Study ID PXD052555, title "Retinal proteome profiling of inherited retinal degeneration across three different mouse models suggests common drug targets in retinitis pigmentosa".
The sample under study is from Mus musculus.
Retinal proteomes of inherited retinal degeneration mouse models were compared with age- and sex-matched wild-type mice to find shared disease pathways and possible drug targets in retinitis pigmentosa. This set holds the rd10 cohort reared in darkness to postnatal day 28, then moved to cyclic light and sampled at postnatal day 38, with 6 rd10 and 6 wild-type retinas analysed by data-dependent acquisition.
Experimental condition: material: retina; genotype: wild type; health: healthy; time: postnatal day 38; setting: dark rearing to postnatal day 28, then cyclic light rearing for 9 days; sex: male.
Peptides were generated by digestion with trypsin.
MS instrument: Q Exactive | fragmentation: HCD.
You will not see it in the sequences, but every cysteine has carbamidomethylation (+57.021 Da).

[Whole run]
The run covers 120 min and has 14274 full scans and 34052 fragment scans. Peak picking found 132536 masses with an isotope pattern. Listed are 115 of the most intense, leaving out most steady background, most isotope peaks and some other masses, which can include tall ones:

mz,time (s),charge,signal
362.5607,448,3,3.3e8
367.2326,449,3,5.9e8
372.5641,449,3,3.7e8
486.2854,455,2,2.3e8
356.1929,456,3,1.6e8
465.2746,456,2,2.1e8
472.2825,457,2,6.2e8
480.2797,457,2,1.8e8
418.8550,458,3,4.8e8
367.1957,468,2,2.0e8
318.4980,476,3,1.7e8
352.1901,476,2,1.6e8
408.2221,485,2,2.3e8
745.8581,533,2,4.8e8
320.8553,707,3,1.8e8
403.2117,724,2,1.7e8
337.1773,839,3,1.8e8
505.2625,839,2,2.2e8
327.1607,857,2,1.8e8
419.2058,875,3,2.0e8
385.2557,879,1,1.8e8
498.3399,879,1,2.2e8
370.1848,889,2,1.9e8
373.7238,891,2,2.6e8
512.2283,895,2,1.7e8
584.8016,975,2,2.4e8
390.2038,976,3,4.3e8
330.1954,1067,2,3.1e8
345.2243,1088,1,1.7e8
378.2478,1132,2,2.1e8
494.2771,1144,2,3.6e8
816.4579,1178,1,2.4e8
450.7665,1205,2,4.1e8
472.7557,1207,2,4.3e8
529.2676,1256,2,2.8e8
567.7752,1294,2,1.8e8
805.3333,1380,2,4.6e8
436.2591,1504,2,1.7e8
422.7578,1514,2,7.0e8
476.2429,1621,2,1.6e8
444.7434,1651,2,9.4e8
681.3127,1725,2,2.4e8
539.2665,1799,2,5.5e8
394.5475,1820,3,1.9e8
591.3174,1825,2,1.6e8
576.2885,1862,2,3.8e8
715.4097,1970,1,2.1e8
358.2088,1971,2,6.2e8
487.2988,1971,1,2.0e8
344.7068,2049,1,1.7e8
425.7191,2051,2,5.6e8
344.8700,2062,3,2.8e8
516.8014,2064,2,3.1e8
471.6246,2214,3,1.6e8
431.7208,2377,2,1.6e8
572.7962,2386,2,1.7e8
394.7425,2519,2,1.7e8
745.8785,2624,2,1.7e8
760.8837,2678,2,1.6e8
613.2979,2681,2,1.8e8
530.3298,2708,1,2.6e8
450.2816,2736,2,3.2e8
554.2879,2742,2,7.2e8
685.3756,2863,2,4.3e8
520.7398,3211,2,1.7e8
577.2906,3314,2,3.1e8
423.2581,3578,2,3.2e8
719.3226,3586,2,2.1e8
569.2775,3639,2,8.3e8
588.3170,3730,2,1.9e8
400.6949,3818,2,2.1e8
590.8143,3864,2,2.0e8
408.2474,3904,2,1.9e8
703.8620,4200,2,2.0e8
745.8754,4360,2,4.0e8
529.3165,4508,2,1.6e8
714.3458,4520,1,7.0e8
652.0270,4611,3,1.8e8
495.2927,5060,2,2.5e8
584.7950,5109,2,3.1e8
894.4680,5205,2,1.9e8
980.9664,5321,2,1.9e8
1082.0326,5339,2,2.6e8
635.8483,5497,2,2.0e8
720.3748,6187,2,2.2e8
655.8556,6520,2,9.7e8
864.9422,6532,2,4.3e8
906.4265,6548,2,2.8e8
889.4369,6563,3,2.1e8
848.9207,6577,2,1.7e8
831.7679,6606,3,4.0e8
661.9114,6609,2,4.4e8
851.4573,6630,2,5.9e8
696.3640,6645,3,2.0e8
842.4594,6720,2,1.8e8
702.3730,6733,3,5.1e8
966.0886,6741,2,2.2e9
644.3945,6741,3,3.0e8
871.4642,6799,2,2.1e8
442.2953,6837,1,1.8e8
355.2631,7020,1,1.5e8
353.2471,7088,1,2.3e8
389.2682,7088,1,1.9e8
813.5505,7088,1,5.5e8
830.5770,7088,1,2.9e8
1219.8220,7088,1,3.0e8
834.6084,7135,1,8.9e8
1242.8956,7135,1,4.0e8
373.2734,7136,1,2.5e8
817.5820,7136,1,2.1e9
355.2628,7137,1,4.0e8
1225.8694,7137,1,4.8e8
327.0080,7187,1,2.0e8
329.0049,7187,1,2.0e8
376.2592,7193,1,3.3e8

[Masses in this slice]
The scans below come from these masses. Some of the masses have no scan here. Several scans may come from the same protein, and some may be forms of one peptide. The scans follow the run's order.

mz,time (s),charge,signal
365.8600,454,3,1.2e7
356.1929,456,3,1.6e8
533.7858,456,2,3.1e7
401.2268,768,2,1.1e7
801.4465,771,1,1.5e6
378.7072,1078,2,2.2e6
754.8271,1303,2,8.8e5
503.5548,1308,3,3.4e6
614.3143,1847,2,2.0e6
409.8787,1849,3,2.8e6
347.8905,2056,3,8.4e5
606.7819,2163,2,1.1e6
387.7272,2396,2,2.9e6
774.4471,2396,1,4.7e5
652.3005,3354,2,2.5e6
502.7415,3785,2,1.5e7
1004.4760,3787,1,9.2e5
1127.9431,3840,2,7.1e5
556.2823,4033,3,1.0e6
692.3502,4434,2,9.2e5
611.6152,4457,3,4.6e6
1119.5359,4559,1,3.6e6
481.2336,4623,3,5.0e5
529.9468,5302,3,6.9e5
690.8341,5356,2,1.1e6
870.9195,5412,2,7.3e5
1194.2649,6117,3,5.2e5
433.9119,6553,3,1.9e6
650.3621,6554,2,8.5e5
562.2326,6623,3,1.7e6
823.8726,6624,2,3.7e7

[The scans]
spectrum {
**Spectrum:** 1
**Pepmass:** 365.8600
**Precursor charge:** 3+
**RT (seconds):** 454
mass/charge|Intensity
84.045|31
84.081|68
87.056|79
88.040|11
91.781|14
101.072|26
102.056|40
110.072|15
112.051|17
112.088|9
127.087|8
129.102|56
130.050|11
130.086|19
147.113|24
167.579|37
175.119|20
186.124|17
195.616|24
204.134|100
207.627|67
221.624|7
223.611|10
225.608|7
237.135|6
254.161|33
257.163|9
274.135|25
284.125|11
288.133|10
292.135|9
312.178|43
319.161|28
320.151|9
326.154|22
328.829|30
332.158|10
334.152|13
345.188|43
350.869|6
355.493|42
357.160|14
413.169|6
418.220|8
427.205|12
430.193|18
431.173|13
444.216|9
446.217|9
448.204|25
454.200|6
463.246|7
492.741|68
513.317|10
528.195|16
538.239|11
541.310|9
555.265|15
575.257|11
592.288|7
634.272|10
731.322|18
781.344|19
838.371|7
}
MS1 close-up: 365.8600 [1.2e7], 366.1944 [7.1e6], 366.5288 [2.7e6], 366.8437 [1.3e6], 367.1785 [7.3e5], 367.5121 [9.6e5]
Proposed peptide: SRTPVQDHR (90%)
From: Microtubule-associated protein 1B (Map1b, P14873)
Fragment assignments: {"imm. Q-NH3": 84.05, "imm. D": 88.04, "imm. Q": 101.07, "imm. H": 110.07, "imm. R-NH3": 112.09, "y1": 175.12, "b4^2": 221.62, "y2": 312.18, "b3": 345.19, "y3": 427.21, "a5": 513.32, "y4-NH3": 538.24, "b5": 541.31, "y4": 555.27}

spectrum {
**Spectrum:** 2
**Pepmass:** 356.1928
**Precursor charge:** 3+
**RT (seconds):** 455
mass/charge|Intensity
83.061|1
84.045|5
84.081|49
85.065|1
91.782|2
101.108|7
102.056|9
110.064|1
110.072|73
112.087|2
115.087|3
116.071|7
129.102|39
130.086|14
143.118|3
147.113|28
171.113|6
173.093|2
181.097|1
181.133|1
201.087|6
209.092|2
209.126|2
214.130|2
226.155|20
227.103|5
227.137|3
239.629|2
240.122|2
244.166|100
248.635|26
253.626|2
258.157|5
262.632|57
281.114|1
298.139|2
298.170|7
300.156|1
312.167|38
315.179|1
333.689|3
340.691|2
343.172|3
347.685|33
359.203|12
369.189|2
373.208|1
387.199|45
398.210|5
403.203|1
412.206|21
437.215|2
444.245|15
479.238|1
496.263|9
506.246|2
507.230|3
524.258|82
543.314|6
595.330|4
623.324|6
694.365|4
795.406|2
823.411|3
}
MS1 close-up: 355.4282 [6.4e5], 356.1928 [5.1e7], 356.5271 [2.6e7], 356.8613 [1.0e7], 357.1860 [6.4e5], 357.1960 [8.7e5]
Proposed peptide: RTEHVAEPK (99%)
From: Protein MGARP (Mgarp, Q8VI64)
Fragment assignments: {"imm. E-H2O": 84.05, "imm. K-NH3": 84.08, "imm. K": 101.11, "imm. E": 102.06, "imm. H": 110.07, "imm. R-NH3": 112.09, "y1-H2O": 129.10, "y1-NH3": 130.09, "int. VA-CO": 143.12, "y1": 147.11, "int. VA": 171.11, "int. AE-CO": 173.09, "int. AE": 201.09, "int. EP-H2O": 209.09, "y2-H2O": 226.16, "int. EP": 227.10, "y2-NH3": 227.14, "y2": 244.17, "b4-H2O^2": 253.63, "b2": 258.16, "b4^2": 262.63, "int. AEP": 298.14, "int. VAE": 300.16, "b5^2": 312.17, "y6^2": 340.69, "b6^2": 347.69, "a3": 359.20, "b3-H2O": 369.19, "y3": 373.21, "b3": 387.20, "b7-H2O^2": 403.20, "b7^2": 412.21, "int. EHVA": 437.22, "y4": 444.25, "a4": 496.26, "b4-H2O": 506.25, "b4-NH3": 507.23, "b4": 524.26, "y5": 543.31, "a5": 595.33, "b5": 623.32, "b6": 694.37, "a7": 795.41, "b7": 823.41}

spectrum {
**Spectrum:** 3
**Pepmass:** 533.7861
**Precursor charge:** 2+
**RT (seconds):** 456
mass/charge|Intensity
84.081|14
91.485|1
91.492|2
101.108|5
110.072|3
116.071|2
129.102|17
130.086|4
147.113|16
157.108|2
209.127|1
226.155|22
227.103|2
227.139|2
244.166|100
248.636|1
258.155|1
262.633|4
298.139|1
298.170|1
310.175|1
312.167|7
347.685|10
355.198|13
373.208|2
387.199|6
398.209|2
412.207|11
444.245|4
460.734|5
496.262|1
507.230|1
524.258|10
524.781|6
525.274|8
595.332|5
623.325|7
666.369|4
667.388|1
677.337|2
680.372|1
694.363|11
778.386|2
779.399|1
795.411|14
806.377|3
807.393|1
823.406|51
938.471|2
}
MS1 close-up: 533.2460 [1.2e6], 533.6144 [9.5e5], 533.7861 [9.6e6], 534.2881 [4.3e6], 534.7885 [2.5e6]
The same neutral mass as scan 2, at another charge and at about the same time. The peaks in common include that scan's b6, b6^2, b7, b7^2, y1, y2, y3 and y4.
Proposed peptide: RTEHVAEPK (99%)
From: Protein MGARP (Mgarp, Q8VI64)
Fragment assignments: {"imm. K-NH3": 84.08, "imm. K": 101.11, "imm. H": 110.07, "y1-H2O": 129.10, "y1-NH3": 130.09, "y1": 147.11, "y2-H2O": 226.16, "int. EP": 227.10, "y2-NH3": 227.14, "y2": 244.17, "b2": 258.16, "b4^2": 262.63, "int. AEP": 298.14, "b5^2": 312.17, "b6^2": 347.69, "y3-H2O": 355.20, "y3": 373.21, "b3": 387.20, "b7^2": 412.21, "y4": 444.25, "b8^2": 460.73, "a4": 496.26, "b4-NH3": 507.23, "b4": 524.26, "precursor-H2O^2": 524.78, "precursor-NH3^2": 525.27, "a5": 595.33, "b5": 623.33, "a6": 666.37, "b6-NH3": 677.34, "y6": 680.37, "b6": 694.36, "a7": 795.41, "b7-NH3": 806.38, "b7": 823.41}

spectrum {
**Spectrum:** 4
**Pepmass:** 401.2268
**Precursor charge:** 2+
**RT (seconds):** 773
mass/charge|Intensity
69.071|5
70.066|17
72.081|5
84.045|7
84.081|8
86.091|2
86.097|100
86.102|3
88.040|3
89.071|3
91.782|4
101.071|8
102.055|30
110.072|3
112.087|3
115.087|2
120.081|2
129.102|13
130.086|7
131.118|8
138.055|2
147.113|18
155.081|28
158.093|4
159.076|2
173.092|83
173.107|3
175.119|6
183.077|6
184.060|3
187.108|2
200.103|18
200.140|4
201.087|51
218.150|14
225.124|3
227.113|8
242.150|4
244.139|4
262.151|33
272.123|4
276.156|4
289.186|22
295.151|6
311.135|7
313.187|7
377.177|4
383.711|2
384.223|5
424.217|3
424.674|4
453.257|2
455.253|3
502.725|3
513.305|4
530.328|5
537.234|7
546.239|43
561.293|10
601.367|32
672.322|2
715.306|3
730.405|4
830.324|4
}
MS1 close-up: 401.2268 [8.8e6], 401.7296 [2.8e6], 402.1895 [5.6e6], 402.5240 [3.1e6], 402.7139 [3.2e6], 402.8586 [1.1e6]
Proposed peptide: AEAQIAAK (99%)
From: Aspartate aminotransferase, mitochondrial (Got2, P05202)
Fragment assignments: {"imm. E-H2O": 84.05, "imm. K-NH3": 84.08, "imm. L/I": 86.10, "imm. Q": 101.07, "imm. E": 102.06, "y1-H2O": 129.10, "y1-NH3": 130.09, "y1": 147.11, "a2": 173.09, "b2-H2O": 183.08, "int. AQ": 200.10, "y2-H2O": 200.14, "b2": 201.09, "y2": 218.15, "int. QI": 242.15, "b3": 272.12, "y3": 289.19, "int. AQI": 313.19, "int. AQIA": 384.22, "y5-NH3": 513.31, "y5": 530.33, "y6": 601.37, "y7": 730.41}

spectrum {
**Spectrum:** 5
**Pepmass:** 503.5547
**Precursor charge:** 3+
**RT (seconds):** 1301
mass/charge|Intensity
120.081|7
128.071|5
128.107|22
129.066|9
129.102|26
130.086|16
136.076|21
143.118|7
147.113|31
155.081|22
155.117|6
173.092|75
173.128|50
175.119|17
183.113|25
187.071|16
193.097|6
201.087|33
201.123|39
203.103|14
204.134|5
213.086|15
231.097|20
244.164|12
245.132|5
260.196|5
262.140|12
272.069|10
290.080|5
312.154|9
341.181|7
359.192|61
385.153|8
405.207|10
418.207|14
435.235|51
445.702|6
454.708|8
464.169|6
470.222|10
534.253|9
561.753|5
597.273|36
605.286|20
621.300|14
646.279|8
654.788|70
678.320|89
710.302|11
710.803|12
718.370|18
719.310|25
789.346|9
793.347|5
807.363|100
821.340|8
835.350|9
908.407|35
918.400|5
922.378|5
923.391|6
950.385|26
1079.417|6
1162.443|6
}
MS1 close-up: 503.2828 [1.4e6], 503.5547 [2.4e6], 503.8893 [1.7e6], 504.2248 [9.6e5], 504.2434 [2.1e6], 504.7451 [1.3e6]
Proposed peptide: AEDAREEGYEPDK (99%)
From: Microtubule-associated protein 1B (Map1b, P14873)
Fragment assignments: {"y1-H2O": 129.10, "y1-NH3": 130.09, "imm. Y": 136.08, "y1": 147.11, "a2": 173.09, "b2": 201.09, "y2": 262.14, "y3-H2O": 341.18, "y3": 359.19, "y4-H2O": 470.22, "y9^2": 561.75, "y10^2": 597.27, "y11-NH3^2": 646.28, "y11^2": 654.79, "y12-H2O^2": 710.30, "y12-NH3^2": 710.80, "y12^2": 719.31}
Probably mixed in: VTEGGEPYR (2+), giving y1 175.12, b2 201.12, y3 435.24, y5 621.30, y6 678.32, y7 807.36, y8 908.41

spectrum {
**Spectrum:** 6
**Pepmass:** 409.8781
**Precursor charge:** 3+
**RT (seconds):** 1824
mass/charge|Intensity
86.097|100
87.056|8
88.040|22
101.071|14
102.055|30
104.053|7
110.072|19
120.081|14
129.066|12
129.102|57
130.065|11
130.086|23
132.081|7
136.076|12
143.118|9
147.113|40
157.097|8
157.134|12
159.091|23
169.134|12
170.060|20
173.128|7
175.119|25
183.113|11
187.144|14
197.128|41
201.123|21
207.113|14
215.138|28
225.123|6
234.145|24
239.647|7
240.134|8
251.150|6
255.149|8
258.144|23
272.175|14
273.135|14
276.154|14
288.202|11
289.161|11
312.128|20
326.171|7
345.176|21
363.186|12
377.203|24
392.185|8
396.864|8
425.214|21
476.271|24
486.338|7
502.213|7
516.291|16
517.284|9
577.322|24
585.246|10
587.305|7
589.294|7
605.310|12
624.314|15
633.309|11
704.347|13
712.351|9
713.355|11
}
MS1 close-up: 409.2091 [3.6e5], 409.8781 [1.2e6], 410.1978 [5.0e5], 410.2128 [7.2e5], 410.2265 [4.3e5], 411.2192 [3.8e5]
Proposed peptide: SSHLPTEVTEK (99%)
From: Microtubule-associated protein 1B (Map1b, P14873)
Fragment assignments: {"imm. L/I": 86.10, "imm. E": 102.06, "imm. H": 110.07, "y1-H2O": 129.10, "y1-NH3": 130.09, "y1": 147.11, "y2-H2O": 258.14, "y2": 276.15, "b3": 312.13, "y3": 377.20, "b4": 425.21, "y4": 476.27, "y5-H2O": 587.31, "y5": 605.31}

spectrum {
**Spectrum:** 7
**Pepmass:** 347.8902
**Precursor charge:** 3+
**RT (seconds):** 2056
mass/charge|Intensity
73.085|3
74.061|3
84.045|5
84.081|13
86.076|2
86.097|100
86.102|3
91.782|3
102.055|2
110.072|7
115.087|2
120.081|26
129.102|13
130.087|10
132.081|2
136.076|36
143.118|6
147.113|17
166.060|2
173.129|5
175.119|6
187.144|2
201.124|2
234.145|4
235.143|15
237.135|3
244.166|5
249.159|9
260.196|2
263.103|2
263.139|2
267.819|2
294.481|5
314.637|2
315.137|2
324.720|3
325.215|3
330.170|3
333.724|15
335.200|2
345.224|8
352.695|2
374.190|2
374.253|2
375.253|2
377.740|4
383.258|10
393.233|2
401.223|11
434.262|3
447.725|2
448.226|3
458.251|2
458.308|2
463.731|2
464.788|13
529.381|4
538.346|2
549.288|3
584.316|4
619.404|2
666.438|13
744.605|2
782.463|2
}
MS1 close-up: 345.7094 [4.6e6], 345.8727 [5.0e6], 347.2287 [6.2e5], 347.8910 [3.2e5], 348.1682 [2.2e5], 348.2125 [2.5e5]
Proposed peptide: IYVHRLIK (99%)
From: Succinyl-CoA:3-ketoacid coenzyme A transferase 1, mitochondrial (Oxct1, Q9D0K2)
Fragment assignments: {"y1^2": 74.06, "imm. K-NH3": 84.08, "imm. L/I": 86.10, "imm. H": 110.07, "y1-H2O": 129.10, "y1-NH3": 130.09, "imm. Y": 136.08, "y1": 147.11, "y3^2": 187.14, "int. YV-CO": 235.14, "int. VH": 237.14, "a2": 249.16, "y2": 260.20, "int. YV": 263.14, "y5-NH3^2": 325.22, "y5^2": 333.72, "y6^2": 383.26, "int. VHR": 393.23, "y7^2": 464.79, "y4": 529.38, "y5": 666.44, "b6": 782.46}

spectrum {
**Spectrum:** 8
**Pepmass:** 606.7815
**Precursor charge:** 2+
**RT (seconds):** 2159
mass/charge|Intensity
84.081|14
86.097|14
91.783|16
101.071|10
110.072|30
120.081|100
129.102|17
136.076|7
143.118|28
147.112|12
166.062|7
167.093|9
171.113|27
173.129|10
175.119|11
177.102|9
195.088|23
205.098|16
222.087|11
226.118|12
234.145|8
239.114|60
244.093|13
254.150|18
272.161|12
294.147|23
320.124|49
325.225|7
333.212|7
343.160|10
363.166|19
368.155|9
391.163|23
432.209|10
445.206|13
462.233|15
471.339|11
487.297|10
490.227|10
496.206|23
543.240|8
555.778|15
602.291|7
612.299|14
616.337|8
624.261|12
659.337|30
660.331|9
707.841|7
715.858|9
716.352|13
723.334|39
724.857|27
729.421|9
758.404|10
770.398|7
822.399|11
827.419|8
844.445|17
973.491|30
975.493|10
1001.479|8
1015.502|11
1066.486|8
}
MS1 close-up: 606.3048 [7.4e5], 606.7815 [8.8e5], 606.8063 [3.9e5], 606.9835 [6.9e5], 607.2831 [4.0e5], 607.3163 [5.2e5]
Proposed peptide: FGDAVVQSDM(+15.99)K (99%)
From: Heat shock 70 kDa protein 1A (Hspa1a, Q61696) (or a close relative)
Fragment assignments: {"imm. K-NH3": 84.08, "imm. Q": 101.07, "imm. F": 120.08, "y1-H2O": 129.10, "y1": 147.11, "a2": 177.10, "b2": 205.10, "int. GDA": 244.09, "y2": 294.15, "b3": 320.12, "int. GDAV": 343.16, "a4": 363.17, "b4": 391.16, "y4-CH4SO": 432.21, "a5": 462.23, "b5": 490.23, "y4": 496.21, "y5": 624.26, "y6-CH4SO": 659.34, "y6": 723.33, "y7-CH4SO": 758.40, "y7": 822.40}
Probably mixed in: THEDIEAQIR (2+), giving y1 175.12, b2 239.11, b3 368.16, y4 487.30, y5 616.34, y6 729.42, y7 844.45, y8 973.49

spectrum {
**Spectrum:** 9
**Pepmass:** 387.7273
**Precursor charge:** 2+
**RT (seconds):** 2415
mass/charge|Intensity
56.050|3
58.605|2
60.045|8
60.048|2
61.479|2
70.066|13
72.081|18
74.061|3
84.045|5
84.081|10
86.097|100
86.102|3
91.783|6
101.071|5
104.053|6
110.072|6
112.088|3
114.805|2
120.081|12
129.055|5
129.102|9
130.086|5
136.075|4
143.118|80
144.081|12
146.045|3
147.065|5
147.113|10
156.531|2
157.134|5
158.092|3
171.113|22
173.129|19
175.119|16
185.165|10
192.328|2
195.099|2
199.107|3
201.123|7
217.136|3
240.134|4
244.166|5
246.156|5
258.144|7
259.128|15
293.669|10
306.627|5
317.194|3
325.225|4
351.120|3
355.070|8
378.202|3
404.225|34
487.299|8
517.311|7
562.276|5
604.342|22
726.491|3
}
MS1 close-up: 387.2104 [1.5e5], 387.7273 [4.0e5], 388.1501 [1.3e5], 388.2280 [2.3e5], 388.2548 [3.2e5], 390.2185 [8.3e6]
Proposed peptide: GLSLSAAR (99%)
From: Solute carrier family 12 member 5 (Slc12a5, Q91V14) (or a close relative)
Fragment assignments: {"imm. S": 60.05, "imm. L/I": 86.10, "imm. R-NH3": 112.09, "a2": 143.12, "y1-NH3": 158.09, "b2": 171.11, "int. LS-CO": 173.13, "y1": 175.12, "int. LS": 201.12, "b3-H2O": 240.13, "y2": 246.16, "b3": 258.14, "y6-H2O^2": 293.67, "y3": 317.19, "y4": 404.23, "y5": 517.31, "y6": 604.34}

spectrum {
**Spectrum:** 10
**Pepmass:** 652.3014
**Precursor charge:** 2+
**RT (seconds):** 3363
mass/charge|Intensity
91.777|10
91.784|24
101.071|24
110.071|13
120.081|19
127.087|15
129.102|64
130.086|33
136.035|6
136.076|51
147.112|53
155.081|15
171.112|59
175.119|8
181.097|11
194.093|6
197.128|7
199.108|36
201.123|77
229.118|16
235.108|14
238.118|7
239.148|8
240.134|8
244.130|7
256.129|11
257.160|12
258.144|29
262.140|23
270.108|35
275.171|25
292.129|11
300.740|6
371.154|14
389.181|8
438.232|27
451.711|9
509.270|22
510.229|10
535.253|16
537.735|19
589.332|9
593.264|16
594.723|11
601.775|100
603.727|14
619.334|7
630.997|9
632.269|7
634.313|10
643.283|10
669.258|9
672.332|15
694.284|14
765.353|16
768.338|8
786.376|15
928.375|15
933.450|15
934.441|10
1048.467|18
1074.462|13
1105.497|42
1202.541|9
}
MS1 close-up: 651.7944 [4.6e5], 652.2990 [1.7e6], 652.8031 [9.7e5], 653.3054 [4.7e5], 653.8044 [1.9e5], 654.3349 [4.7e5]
Proposed peptide: TPGDFNYAYQK (99%)
From: Microtubule-associated protein 1B (Map1b, P14873)
Fragment assignments: {"imm. Q": 101.07, "imm. F": 120.08, "int. PG-CO": 127.09, "y1-H2O": 129.10, "y1-NH3": 130.09, "imm. Y": 136.08, "y1": 147.11, "int. PG": 155.08, "a2": 171.11, "b2-H2O": 181.10, "b2": 199.11, "int. YA": 235.11, "b3-H2O": 238.12, "b3": 256.13, "y2-H2O": 257.16, "y2-NH3": 258.14, "int. PGD": 270.11, "y2": 275.17, "int. YQ": 292.13, "b4": 371.15, "y3": 438.23, "y4": 509.27, "y10-NH3^2": 593.26, "y10^2": 601.78, "b6": 632.27, "y5": 672.33, "int. PGDFNY": 694.28, "y6": 786.38, "y7": 933.45, "y8": 1048.47, "y9": 1105.50, "y10": 1202.54}

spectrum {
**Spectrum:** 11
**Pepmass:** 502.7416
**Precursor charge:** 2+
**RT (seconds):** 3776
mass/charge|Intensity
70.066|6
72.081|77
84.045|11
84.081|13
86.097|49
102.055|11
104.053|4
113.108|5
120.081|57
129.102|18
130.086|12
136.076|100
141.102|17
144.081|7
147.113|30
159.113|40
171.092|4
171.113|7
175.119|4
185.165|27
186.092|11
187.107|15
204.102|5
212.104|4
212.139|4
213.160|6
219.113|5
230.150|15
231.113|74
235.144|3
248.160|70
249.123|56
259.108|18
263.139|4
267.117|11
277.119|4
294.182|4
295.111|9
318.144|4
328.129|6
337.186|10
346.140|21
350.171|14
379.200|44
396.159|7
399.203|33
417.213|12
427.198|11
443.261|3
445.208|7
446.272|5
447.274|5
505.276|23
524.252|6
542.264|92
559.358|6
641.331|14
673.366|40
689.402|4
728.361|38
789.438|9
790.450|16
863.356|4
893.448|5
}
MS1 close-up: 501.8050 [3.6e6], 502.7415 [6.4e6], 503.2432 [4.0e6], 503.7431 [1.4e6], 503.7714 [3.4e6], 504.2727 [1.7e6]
Proposed peptide: EFSVYMTK (99%)
From: Aspartate aminotransferase, mitochondrial (Got2, P05202)
Fragment assignments: {"imm. V": 72.08, "imm. E-H2O": 84.05, "imm. K-NH3": 84.08, "a1": 102.06, "imm. M": 104.05, "imm. F": 120.08, "y1-H2O": 129.10, "y1-NH3": 130.09, "imm. Y": 136.08, "y1": 147.11, "int. SV-CO": 159.11, "int. SV": 187.11, "y2-H2O": 230.15, "int. VY-CO": 235.14, "y2": 248.16, "a2": 249.12, "b2-H2O": 259.11, "int. VY": 263.14, "int. YM-CO": 267.12, "b2": 277.12, "int. YM": 295.11, "b3-H2O": 346.14, "int. SVY": 350.17, "y3": 379.20, "int. YMT": 396.16, "b4-H2O": 445.21, "y4-H2O": 524.25, "y4": 542.26, "y5": 641.33, "y6": 728.36}

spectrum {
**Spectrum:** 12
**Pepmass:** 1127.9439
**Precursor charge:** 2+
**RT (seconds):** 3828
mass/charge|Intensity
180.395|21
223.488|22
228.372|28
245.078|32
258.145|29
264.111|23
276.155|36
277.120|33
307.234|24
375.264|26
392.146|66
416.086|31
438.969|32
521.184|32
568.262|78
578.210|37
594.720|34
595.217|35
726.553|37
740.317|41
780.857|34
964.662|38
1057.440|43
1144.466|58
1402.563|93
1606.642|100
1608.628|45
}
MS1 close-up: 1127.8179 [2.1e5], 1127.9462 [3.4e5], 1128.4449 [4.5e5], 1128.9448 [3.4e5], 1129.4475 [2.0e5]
Proposed peptide: FEDEGAGFEESSETGDYEEK (99%)
From: Microtubule-associated protein 1B (Map1b, P14873)
Fragment assignments: {"int. ED": 245.08, "y2-H2O": 258.15, "y2": 276.16, "b2": 277.12, "b3": 392.15, "b4": 521.18, "y4": 568.26, "b5": 578.21, "y6": 740.32, "y9": 1057.44, "y10": 1144.47, "y12": 1402.56, "y14": 1606.64}

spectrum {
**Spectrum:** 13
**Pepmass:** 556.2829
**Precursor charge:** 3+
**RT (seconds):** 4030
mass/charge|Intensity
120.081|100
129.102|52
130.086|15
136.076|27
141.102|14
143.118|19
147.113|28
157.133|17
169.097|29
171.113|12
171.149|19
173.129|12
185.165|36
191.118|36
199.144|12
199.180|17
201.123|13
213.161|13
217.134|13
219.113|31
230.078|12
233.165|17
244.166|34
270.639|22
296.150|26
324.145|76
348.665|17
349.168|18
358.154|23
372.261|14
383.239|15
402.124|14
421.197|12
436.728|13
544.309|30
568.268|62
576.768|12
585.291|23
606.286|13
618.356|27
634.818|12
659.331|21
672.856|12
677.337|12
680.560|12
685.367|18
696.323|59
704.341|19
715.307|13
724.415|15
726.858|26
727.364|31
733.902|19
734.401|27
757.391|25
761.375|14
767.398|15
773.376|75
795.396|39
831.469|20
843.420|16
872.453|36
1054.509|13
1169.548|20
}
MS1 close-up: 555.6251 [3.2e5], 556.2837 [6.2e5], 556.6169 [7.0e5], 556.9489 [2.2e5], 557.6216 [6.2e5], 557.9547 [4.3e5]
Proposed peptide: HWPFQVVNDGDKPK (99%)
From: Heat shock 70 kDa protein 1A (Hspa1a, Q61696) (or a close relative)
Fragment assignments: {"imm. F": 120.08, "y1-H2O": 129.10, "y1-NH3": 130.09, "y1": 147.11, "int. VV-CO": 171.15, "int. VV": 199.14, "int. ND": 230.08, "y2": 244.17, "a2": 296.15, "b2": 324.15, "b5^2": 348.67, "y3": 372.26, "int. NDGD": 402.12, "b3": 421.20, "y8^2": 436.73, "y5": 544.31, "b4": 568.27, "y6": 659.33, "int. PFQVVN": 685.37, "b5": 696.32, "a6": 767.40, "y7": 773.38, "b6": 795.40, "y8": 872.45}

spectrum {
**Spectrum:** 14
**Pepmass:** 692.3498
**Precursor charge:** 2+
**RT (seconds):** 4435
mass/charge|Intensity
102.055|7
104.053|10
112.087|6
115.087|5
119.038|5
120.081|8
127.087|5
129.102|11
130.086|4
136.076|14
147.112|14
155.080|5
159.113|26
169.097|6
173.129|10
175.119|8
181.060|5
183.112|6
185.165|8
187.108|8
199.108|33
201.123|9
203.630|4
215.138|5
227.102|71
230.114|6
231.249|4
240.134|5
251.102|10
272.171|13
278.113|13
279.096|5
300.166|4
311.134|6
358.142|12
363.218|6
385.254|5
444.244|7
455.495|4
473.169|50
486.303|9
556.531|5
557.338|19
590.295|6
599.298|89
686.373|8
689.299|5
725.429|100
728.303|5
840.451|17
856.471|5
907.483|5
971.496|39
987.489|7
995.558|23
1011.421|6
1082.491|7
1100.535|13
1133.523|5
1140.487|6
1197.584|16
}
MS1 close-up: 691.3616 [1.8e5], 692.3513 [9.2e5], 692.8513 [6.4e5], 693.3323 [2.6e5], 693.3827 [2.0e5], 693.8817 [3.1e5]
Proposed peptide: SVPEMDPAATIPR (99%)
From: TOM1-like protein 2 (Tom1l2, Q5SRX1)
Fragment assignments: {"imm. E": 102.06, "imm. M": 104.05, "imm. R-NH3": 112.09, "a2": 159.11, "b2-H2O": 169.10, "y1": 175.12, "b2": 187.11, "int. PE-CO": 199.11, "int. TI": 215.14, "int. PE": 227.10, "int. PAA": 240.13, "y2": 272.17, "int. PEM": 358.14, "y7^2": 363.22, "y3": 385.25, "int. PEMD": 473.17, "y4": 486.30, "y5": 557.34, "y11-H2O^2": 590.30, "y11^2": 599.30, "y7": 725.43, "y8": 840.45, "y9": 971.50, "y10": 1100.54, "y11": 1197.58}

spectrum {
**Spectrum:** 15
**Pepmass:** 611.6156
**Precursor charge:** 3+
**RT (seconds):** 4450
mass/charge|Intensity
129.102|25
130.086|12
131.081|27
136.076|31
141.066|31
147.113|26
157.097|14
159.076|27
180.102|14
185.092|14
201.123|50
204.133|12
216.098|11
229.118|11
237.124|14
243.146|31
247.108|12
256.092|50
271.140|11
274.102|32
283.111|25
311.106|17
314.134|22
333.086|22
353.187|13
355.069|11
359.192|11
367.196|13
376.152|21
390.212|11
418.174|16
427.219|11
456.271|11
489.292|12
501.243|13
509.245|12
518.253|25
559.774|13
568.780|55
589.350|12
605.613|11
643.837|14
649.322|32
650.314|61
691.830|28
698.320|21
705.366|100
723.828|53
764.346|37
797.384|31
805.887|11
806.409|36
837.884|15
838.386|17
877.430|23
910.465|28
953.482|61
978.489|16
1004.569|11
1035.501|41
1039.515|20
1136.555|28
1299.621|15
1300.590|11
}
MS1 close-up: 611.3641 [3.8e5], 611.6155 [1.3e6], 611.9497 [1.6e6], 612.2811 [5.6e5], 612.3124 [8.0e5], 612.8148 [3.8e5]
Proposed peptide: GTDIM(+15.99)YTGTLDCWRK (99%)
From: ADP/ATP translocase 2 (Slc25a5, P51881)
Fragment assignments: {"y1-H2O": 129.10, "y1-NH3": 130.09, "a2": 131.08, "imm. Y": 136.08, "b2-H2O": 141.07, "y1": 147.11, "b2": 159.08, "int. DI-CO": 201.12, "int. DI": 229.12, "b3-H2O": 256.09, "b3": 274.10, "int. M(+15.99)Y-CO": 283.11, "int. M(+15.99)Y": 311.11, "int. DIM(+15.99)": 376.15, "y3": 489.29, "y8-H2O^2": 509.25, "y8^2": 518.25, "y9-H2O^2": 559.77, "y9^2": 568.78, "precursor-H2O^3": 605.61, "y4": 649.32, "y10^2": 650.31, "y11-CH4SO^2": 691.83, "y11^2": 723.83, "y5": 764.35, "y13-CH4SO^2": 805.89, "y13^2": 837.88, "y13^2 13C": 838.39, "y6": 877.43, "y7": 978.49, "y8": 1035.50, "y9": 1136.56, "y10": 1299.62}

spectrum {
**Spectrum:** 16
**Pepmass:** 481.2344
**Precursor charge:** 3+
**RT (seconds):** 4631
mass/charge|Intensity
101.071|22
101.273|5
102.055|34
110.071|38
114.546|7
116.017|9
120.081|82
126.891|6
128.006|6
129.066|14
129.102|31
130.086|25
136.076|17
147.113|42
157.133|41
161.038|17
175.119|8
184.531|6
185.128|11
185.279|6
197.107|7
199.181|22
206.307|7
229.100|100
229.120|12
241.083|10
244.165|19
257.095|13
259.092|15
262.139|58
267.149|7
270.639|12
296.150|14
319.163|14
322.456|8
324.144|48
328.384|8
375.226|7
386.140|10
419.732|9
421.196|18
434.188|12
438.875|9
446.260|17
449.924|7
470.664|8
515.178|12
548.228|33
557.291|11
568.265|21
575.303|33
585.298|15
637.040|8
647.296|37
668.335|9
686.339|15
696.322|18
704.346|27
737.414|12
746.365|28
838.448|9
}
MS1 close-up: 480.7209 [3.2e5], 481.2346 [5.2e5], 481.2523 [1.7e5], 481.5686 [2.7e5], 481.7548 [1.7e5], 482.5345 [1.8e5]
Compared with scan 13, the neutral mass is about 225.15 Da lighter. The peaks in common include scan 13's b2, b3, b4, b5 and y1. Shifted by that mass: scan 13's y5 to 319.16 (y3 here), y6 to 434.19 (y4 here), y7 to 548.23 (y5 here), y8 to 647.30 (y6 here).
Proposed peptide: HWPFQVVNDGDK (99%)
From: Heat shock 70 kDa protein 1A (Hspa1a, Q61696) (or a close relative)
Fragment assignments: {"imm. Q": 101.07, "imm. H": 110.07, "imm. F": 120.08, "y1-H2O": 129.10, "y1-NH3": 130.09, "y1": 147.11, "y2": 262.14, "a2": 296.15, "y3": 319.16, "b2": 324.14, "b3": 421.20, "y4": 434.19, "y5": 548.23, "b4": 568.27, "y6": 647.30, "b5": 696.32, "y7": 746.37}

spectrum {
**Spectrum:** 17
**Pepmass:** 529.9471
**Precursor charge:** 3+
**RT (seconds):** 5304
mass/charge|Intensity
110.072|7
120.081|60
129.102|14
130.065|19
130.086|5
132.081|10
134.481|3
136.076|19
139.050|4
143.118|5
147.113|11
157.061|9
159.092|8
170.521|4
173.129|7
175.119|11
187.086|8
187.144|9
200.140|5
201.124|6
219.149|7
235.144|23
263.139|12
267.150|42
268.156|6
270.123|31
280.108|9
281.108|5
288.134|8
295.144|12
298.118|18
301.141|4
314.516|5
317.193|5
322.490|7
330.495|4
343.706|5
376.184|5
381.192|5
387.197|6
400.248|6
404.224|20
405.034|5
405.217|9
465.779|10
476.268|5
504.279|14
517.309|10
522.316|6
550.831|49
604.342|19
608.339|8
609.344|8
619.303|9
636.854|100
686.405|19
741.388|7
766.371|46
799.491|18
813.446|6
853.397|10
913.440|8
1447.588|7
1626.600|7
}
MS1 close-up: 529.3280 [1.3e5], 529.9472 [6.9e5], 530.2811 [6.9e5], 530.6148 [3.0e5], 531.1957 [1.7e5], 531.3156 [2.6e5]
Compared with scan 9, the neutral mass is about 813.38 Da heavier. The peaks in common include scan 9's y1, y3, y4, y5 and y6.
Proposed peptide: EWGDGIRGLSLSAAR (99%)
From: Solute carrier family 12 member 5 (Slc12a5, Q91V14) (or a close relative)
Fragment assignments: {"imm. W": 159.09, "y1": 175.12, "a2": 288.13, "b2-H2O": 298.12, "y3": 317.19, "y4-NH3": 387.20, "y4": 404.22, "y9^2": 465.78, "y5": 517.31, "y10^2": 522.32, "y11^2": 550.83, "y6": 604.34, "y12^2": 608.34, "y13^2": 636.85, "b8-H2O": 853.40}
Probably mixed in: FFFDVGSNK (2+), giving y1 147.11, b2 295.14, y5 504.28, y6 619.30, y7 766.37, y8 913.44

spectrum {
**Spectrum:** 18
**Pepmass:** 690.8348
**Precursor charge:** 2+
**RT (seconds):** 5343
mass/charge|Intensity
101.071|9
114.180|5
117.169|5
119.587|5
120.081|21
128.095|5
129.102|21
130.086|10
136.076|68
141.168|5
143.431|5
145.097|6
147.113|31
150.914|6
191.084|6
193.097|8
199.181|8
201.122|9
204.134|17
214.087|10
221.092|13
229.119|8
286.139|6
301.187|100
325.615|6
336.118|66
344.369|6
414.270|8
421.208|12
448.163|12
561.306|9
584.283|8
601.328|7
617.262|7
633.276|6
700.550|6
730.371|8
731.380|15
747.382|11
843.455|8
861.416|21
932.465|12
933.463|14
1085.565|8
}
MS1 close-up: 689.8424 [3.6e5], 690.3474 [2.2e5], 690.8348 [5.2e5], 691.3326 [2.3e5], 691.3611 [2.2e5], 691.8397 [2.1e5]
Proposed peptide: YGDLANWM(+15.99)IPGK (99%)
From: Succinyl-CoA:3-ketoacid coenzyme A transferase 1, mitochondrial (Oxct1, Q9D0K2)
Fragment assignments: {"y1-H2O": 129.10, "y1-NH3": 130.09, "imm. Y": 136.08, "y1": 147.11, "a2": 193.10, "int. DL-CO": 201.12, "y2": 204.13, "b2": 221.09, "int. DL": 229.12, "int. GDL": 286.14, "y3": 301.19, "b3": 336.12, "y4": 414.27, "int. NWM(+15.99)": 448.16, "y5": 561.31, "b6-NH3": 617.26, "y6": 747.38, "y8": 932.47, "y8 13C": 933.46}

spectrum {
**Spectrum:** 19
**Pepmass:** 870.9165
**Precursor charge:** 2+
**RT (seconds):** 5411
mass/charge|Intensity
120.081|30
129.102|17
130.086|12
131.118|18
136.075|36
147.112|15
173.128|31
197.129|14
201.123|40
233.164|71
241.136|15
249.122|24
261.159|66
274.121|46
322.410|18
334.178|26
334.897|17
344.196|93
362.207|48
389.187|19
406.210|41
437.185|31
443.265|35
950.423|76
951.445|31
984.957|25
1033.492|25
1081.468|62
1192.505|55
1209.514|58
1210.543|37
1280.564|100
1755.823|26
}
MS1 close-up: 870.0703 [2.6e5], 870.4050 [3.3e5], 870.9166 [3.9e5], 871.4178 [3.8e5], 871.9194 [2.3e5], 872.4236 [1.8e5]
Proposed peptide: IFTVAQMDDNSIQMK (99%)
From: Solute carrier family 12 member 5 (Slc12a5, Q91V14) (or a close relative)
Fragment assignments: {"imm. F": 120.08, "y1-H2O": 129.10, "y1-NH3": 130.09, "y1": 147.11, "int. TV-CO": 173.13, "int. TV": 201.12, "a2": 233.16, "int. FT": 249.12, "b2": 261.16, "b3-H2O": 344.20, "b3": 362.21, "y3-NH3": 389.19, "y3": 406.21, "b4-H2O": 443.27, "y8": 950.42, "y9": 1081.47, "y10-NH3": 1192.51, "y10": 1209.51, "y11": 1280.56}

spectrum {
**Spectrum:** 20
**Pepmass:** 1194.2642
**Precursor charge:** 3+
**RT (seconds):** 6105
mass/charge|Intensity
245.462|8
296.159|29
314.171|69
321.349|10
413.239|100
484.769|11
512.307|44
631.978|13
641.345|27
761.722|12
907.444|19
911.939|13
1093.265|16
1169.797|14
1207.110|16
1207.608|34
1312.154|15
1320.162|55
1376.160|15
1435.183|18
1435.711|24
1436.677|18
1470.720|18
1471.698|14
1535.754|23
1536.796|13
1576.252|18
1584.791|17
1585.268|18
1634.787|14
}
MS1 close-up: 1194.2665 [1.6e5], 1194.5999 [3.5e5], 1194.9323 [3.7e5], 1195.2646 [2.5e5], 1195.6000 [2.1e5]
Proposed peptide: (+42.01)-ATVVVEATEPEPSGSIGNPAASTSPSLSHRFLDSK (60%)
From: Microtubule-associated protein 1B (Map1b, P14873), if the peptide is right
Fragment assignments: {"b3-H2O": 296.16, "b3": 314.17, "b4": 413.24, "b5": 512.31, "b6": 641.35, "y24^2": 1207.11, "y24^2 13C": 1207.61, "y26^2": 1320.16, "y27-NH3^2": 1376.16, "y29^2": 1470.72, "y31-NH3^2": 1576.25}

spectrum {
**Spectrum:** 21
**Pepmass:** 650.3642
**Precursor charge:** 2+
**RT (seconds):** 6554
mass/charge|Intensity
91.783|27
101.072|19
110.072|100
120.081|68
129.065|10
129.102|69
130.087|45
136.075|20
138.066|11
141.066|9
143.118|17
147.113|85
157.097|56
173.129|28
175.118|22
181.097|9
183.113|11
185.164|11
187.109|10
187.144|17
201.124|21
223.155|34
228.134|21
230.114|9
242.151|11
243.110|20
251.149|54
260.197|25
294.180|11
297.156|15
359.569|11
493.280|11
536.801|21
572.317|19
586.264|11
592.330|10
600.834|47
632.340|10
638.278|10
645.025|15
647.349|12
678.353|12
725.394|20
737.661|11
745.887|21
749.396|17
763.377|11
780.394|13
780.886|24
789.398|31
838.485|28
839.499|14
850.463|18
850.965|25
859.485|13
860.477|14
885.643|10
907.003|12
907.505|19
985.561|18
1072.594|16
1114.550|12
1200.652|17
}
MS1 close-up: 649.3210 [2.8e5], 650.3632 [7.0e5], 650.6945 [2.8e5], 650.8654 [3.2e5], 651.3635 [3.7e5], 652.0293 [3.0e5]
Proposed peptide: VGASFLQRFFK (99%)
From: Aspartate aminotransferase, mitochondrial (Got2, P05202)
Fragment assignments: {"imm. Q": 101.07, "imm. F": 120.08, "a2": 129.10, "y1-NH3": 130.09, "y1": 147.11, "b2": 157.10, "b3": 228.13, "y2": 294.18, "b4-H2O": 297.16, "y7^2": 493.28, "y8^2": 536.80, "y9^2": 572.32, "y10^2": 600.83, "y6": 838.49, "b8": 859.49, "y7": 985.56, "y8": 1072.59, "y10": 1200.65}

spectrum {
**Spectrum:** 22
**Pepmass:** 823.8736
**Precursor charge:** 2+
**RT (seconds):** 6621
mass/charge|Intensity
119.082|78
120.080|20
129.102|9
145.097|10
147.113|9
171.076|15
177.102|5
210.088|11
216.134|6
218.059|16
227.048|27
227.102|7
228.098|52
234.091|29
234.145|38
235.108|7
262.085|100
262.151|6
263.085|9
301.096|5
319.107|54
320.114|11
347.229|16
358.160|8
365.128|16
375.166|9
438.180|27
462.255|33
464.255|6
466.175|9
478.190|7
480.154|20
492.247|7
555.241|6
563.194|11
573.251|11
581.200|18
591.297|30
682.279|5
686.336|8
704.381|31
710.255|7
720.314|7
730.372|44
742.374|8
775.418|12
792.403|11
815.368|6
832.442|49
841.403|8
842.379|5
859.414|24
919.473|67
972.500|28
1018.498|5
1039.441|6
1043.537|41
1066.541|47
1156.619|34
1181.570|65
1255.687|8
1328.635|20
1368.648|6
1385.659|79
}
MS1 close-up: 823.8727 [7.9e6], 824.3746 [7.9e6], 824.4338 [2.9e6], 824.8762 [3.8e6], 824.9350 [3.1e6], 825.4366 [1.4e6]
Proposed peptide: TCGFDFSGALEDISK (99%)
From: Aspartate aminotransferase, mitochondrial (Got2, P05202)
Fragment assignments: {"imm. F": 120.08, "y1-H2O": 129.10, "y1": 147.11, "y2-H2O": 216.13, "int. CG": 218.06, "a2": 234.09, "y2": 234.15, "int. FS": 235.11, "b2": 262.09, "b3-H2O": 301.10, "b3": 319.11, "y3": 347.23, "int. LED": 358.16, "int. CGF": 365.13, "a4": 438.18, "y4": 462.26, "b4": 466.18, "int. CGFD": 480.15, "b5-H2O": 563.19, "b5": 581.20, "y5": 591.30, "y6": 704.38, "b6-H2O": 710.26, "y7": 775.42, "y8": 832.44, "y9": 919.47, "y10": 1066.54, "y11": 1181.57, "y12": 1328.64, "y13": 1385.66}
Probably mixed in: ASSFVLALEPELESR (2+), giving y2 262.15, b5 492.25, y6 730.37, y7 859.41, y8 972.50, y9 1043.54, y10 1156.62, y11 1255.69

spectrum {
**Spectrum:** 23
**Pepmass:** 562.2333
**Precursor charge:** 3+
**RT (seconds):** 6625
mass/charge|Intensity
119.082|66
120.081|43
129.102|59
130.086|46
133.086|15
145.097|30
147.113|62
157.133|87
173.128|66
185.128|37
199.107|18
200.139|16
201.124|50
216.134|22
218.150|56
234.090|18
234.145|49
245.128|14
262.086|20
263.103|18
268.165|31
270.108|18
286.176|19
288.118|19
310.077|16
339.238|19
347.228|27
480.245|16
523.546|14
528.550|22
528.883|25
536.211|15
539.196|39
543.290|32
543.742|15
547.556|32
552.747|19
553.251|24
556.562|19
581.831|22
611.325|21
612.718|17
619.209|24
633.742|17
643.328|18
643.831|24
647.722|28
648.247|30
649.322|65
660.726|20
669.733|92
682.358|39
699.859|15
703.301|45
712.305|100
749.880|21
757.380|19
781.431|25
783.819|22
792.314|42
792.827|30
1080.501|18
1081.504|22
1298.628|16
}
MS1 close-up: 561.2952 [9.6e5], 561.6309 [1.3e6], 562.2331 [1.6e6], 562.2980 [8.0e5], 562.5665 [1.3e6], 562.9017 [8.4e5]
Proposed peptide: TCGFDFSGALEDISK + a calcium ion in place of two protons (+37.947 Da) (site open) (40%)
From: Aspartate aminotransferase, mitochondrial (Got2, P05202), if the peptide is right
Fragment assignments: {"imm. F": 120.08, "y1-H2O": 129.10, "y1-NH3": 130.09, "y1": 147.11, "y2-H2O": 216.13, "a2": 234.09, "y2": 234.15, "b2": 262.09, "y3": 347.23, "y14^3": 528.55, "y14^3 13C": 528.88, "y10-H2O^2": 543.74, "y10^2": 552.75, "y10^2 13C": 553.25, "precursor-NH3^3": 556.56, "y13-H2O^2": 703.30, "y13^2": 712.31, "y14^2": 792.31}

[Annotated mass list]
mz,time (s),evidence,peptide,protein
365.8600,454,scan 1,SRTPVQDHR,Map1b
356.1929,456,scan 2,RTEHVAEPK,Mgarp
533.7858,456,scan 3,RTEHVAEPK,Mgarp
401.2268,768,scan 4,AEAQIAAK,Got2
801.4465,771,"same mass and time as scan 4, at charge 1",AEAQIAAK,Got2
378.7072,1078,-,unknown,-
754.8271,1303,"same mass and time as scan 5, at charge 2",AEDAREEGYEPDK,Map1b
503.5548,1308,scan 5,AEDAREEGYEPDK,Map1b
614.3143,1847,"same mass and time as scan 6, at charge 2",SSHLPTEVTEK,Map1b
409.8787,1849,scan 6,SSHLPTEVTEK,Map1b
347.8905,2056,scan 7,IYVHRLIK,Oxct1
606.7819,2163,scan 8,FGDAVVQSDM(+15.99)K,Hspa1a (or a close relative)
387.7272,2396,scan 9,GLSLSAAR,Slc12a5 (or a close relative)
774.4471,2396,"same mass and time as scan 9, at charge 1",GLSLSAAR,Slc12a5 (or a close relative)
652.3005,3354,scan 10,TPGDFNYAYQK,Map1b
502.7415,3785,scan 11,EFSVYMTK,Got2
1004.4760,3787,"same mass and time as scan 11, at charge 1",EFSVYMTK,Got2
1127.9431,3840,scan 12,FEDEGAGFEESSETGDYEEK,Map1b
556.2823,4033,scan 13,HWPFQVVNDGDKPK,Hspa1a (or a close relative)
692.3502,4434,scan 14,SVPEMDPAATIPR,Tom1l2
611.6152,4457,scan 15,GTDIM(+15.99)YTGTLDCWRK,Slc25a5
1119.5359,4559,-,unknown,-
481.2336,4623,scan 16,HWPFQVVNDGDK,Hspa1a (or a close relative)
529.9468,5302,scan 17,EWGDGIRGLSLSAAR,Slc12a5 (or a close relative)
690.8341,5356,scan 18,YGDLANWM(+15.99)IPGK,Oxct1
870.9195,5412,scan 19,IFTVAQMDDNSIQMK,Slc12a5 (or a close relative)
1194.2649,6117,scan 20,(+42.01)-ATVVVEATEPEPSGSIGNPAASTSPSLSHRFLDSK (uncertain),"Map1b, if the peptide is right"
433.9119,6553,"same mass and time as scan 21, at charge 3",VGASFLQRFFK,Got2
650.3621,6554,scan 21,VGASFLQRFFK,Got2
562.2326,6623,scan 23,"TCGFDFSGALEDISK and a calcium ion in place of two protons (+37.947 Da), position not fixed by the fragments (only a guess)","Got2, if the peptide is right"
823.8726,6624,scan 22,TCGFDFSGALEDISK,Got2

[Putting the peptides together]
- Scans 1, 5, 6, 10 and 12: 5 peptides of Microtubule-associated protein 1B (Map1b, P14873). These scans cover residues 923-942, 1023-1035, 1340-1350, 1627-1635 and 1860-1870 of its 2464 residues. Scan 20 may belong here too.
- Scans 4, 11, 21 and 22: 4 peptides of Aspartate aminotransferase, mitochondrial (Got2, P05202). These scans cover residues 83-90, 140-150, 186-200 and 397-404 of its 430 residues. Scan 23 may belong here too.
- Scans 7 and 18: 2 peptides of Succinyl-CoA:3-ketoacid coenzyme A transferase 1, mitochondrial (Oxct1, Q9D0K2). These scans cover residues 264-271 and 407-418 of its 520 residues.
- Scans 8, 13 and 16: 3 peptides of Heat shock 70 kDa protein 1A (Hspa1a, Q61696). These scans cover residues 78-102 of its 641 residues. Each could also come from a close relative.
- Scans 9, 17 and 19: 3 peptides of Solute carrier family 12 member 5 (Slc12a5, Q91V14). These scans cover residues 663-677 and 881-895 of its 1138 residues. Each could also come from a close relative.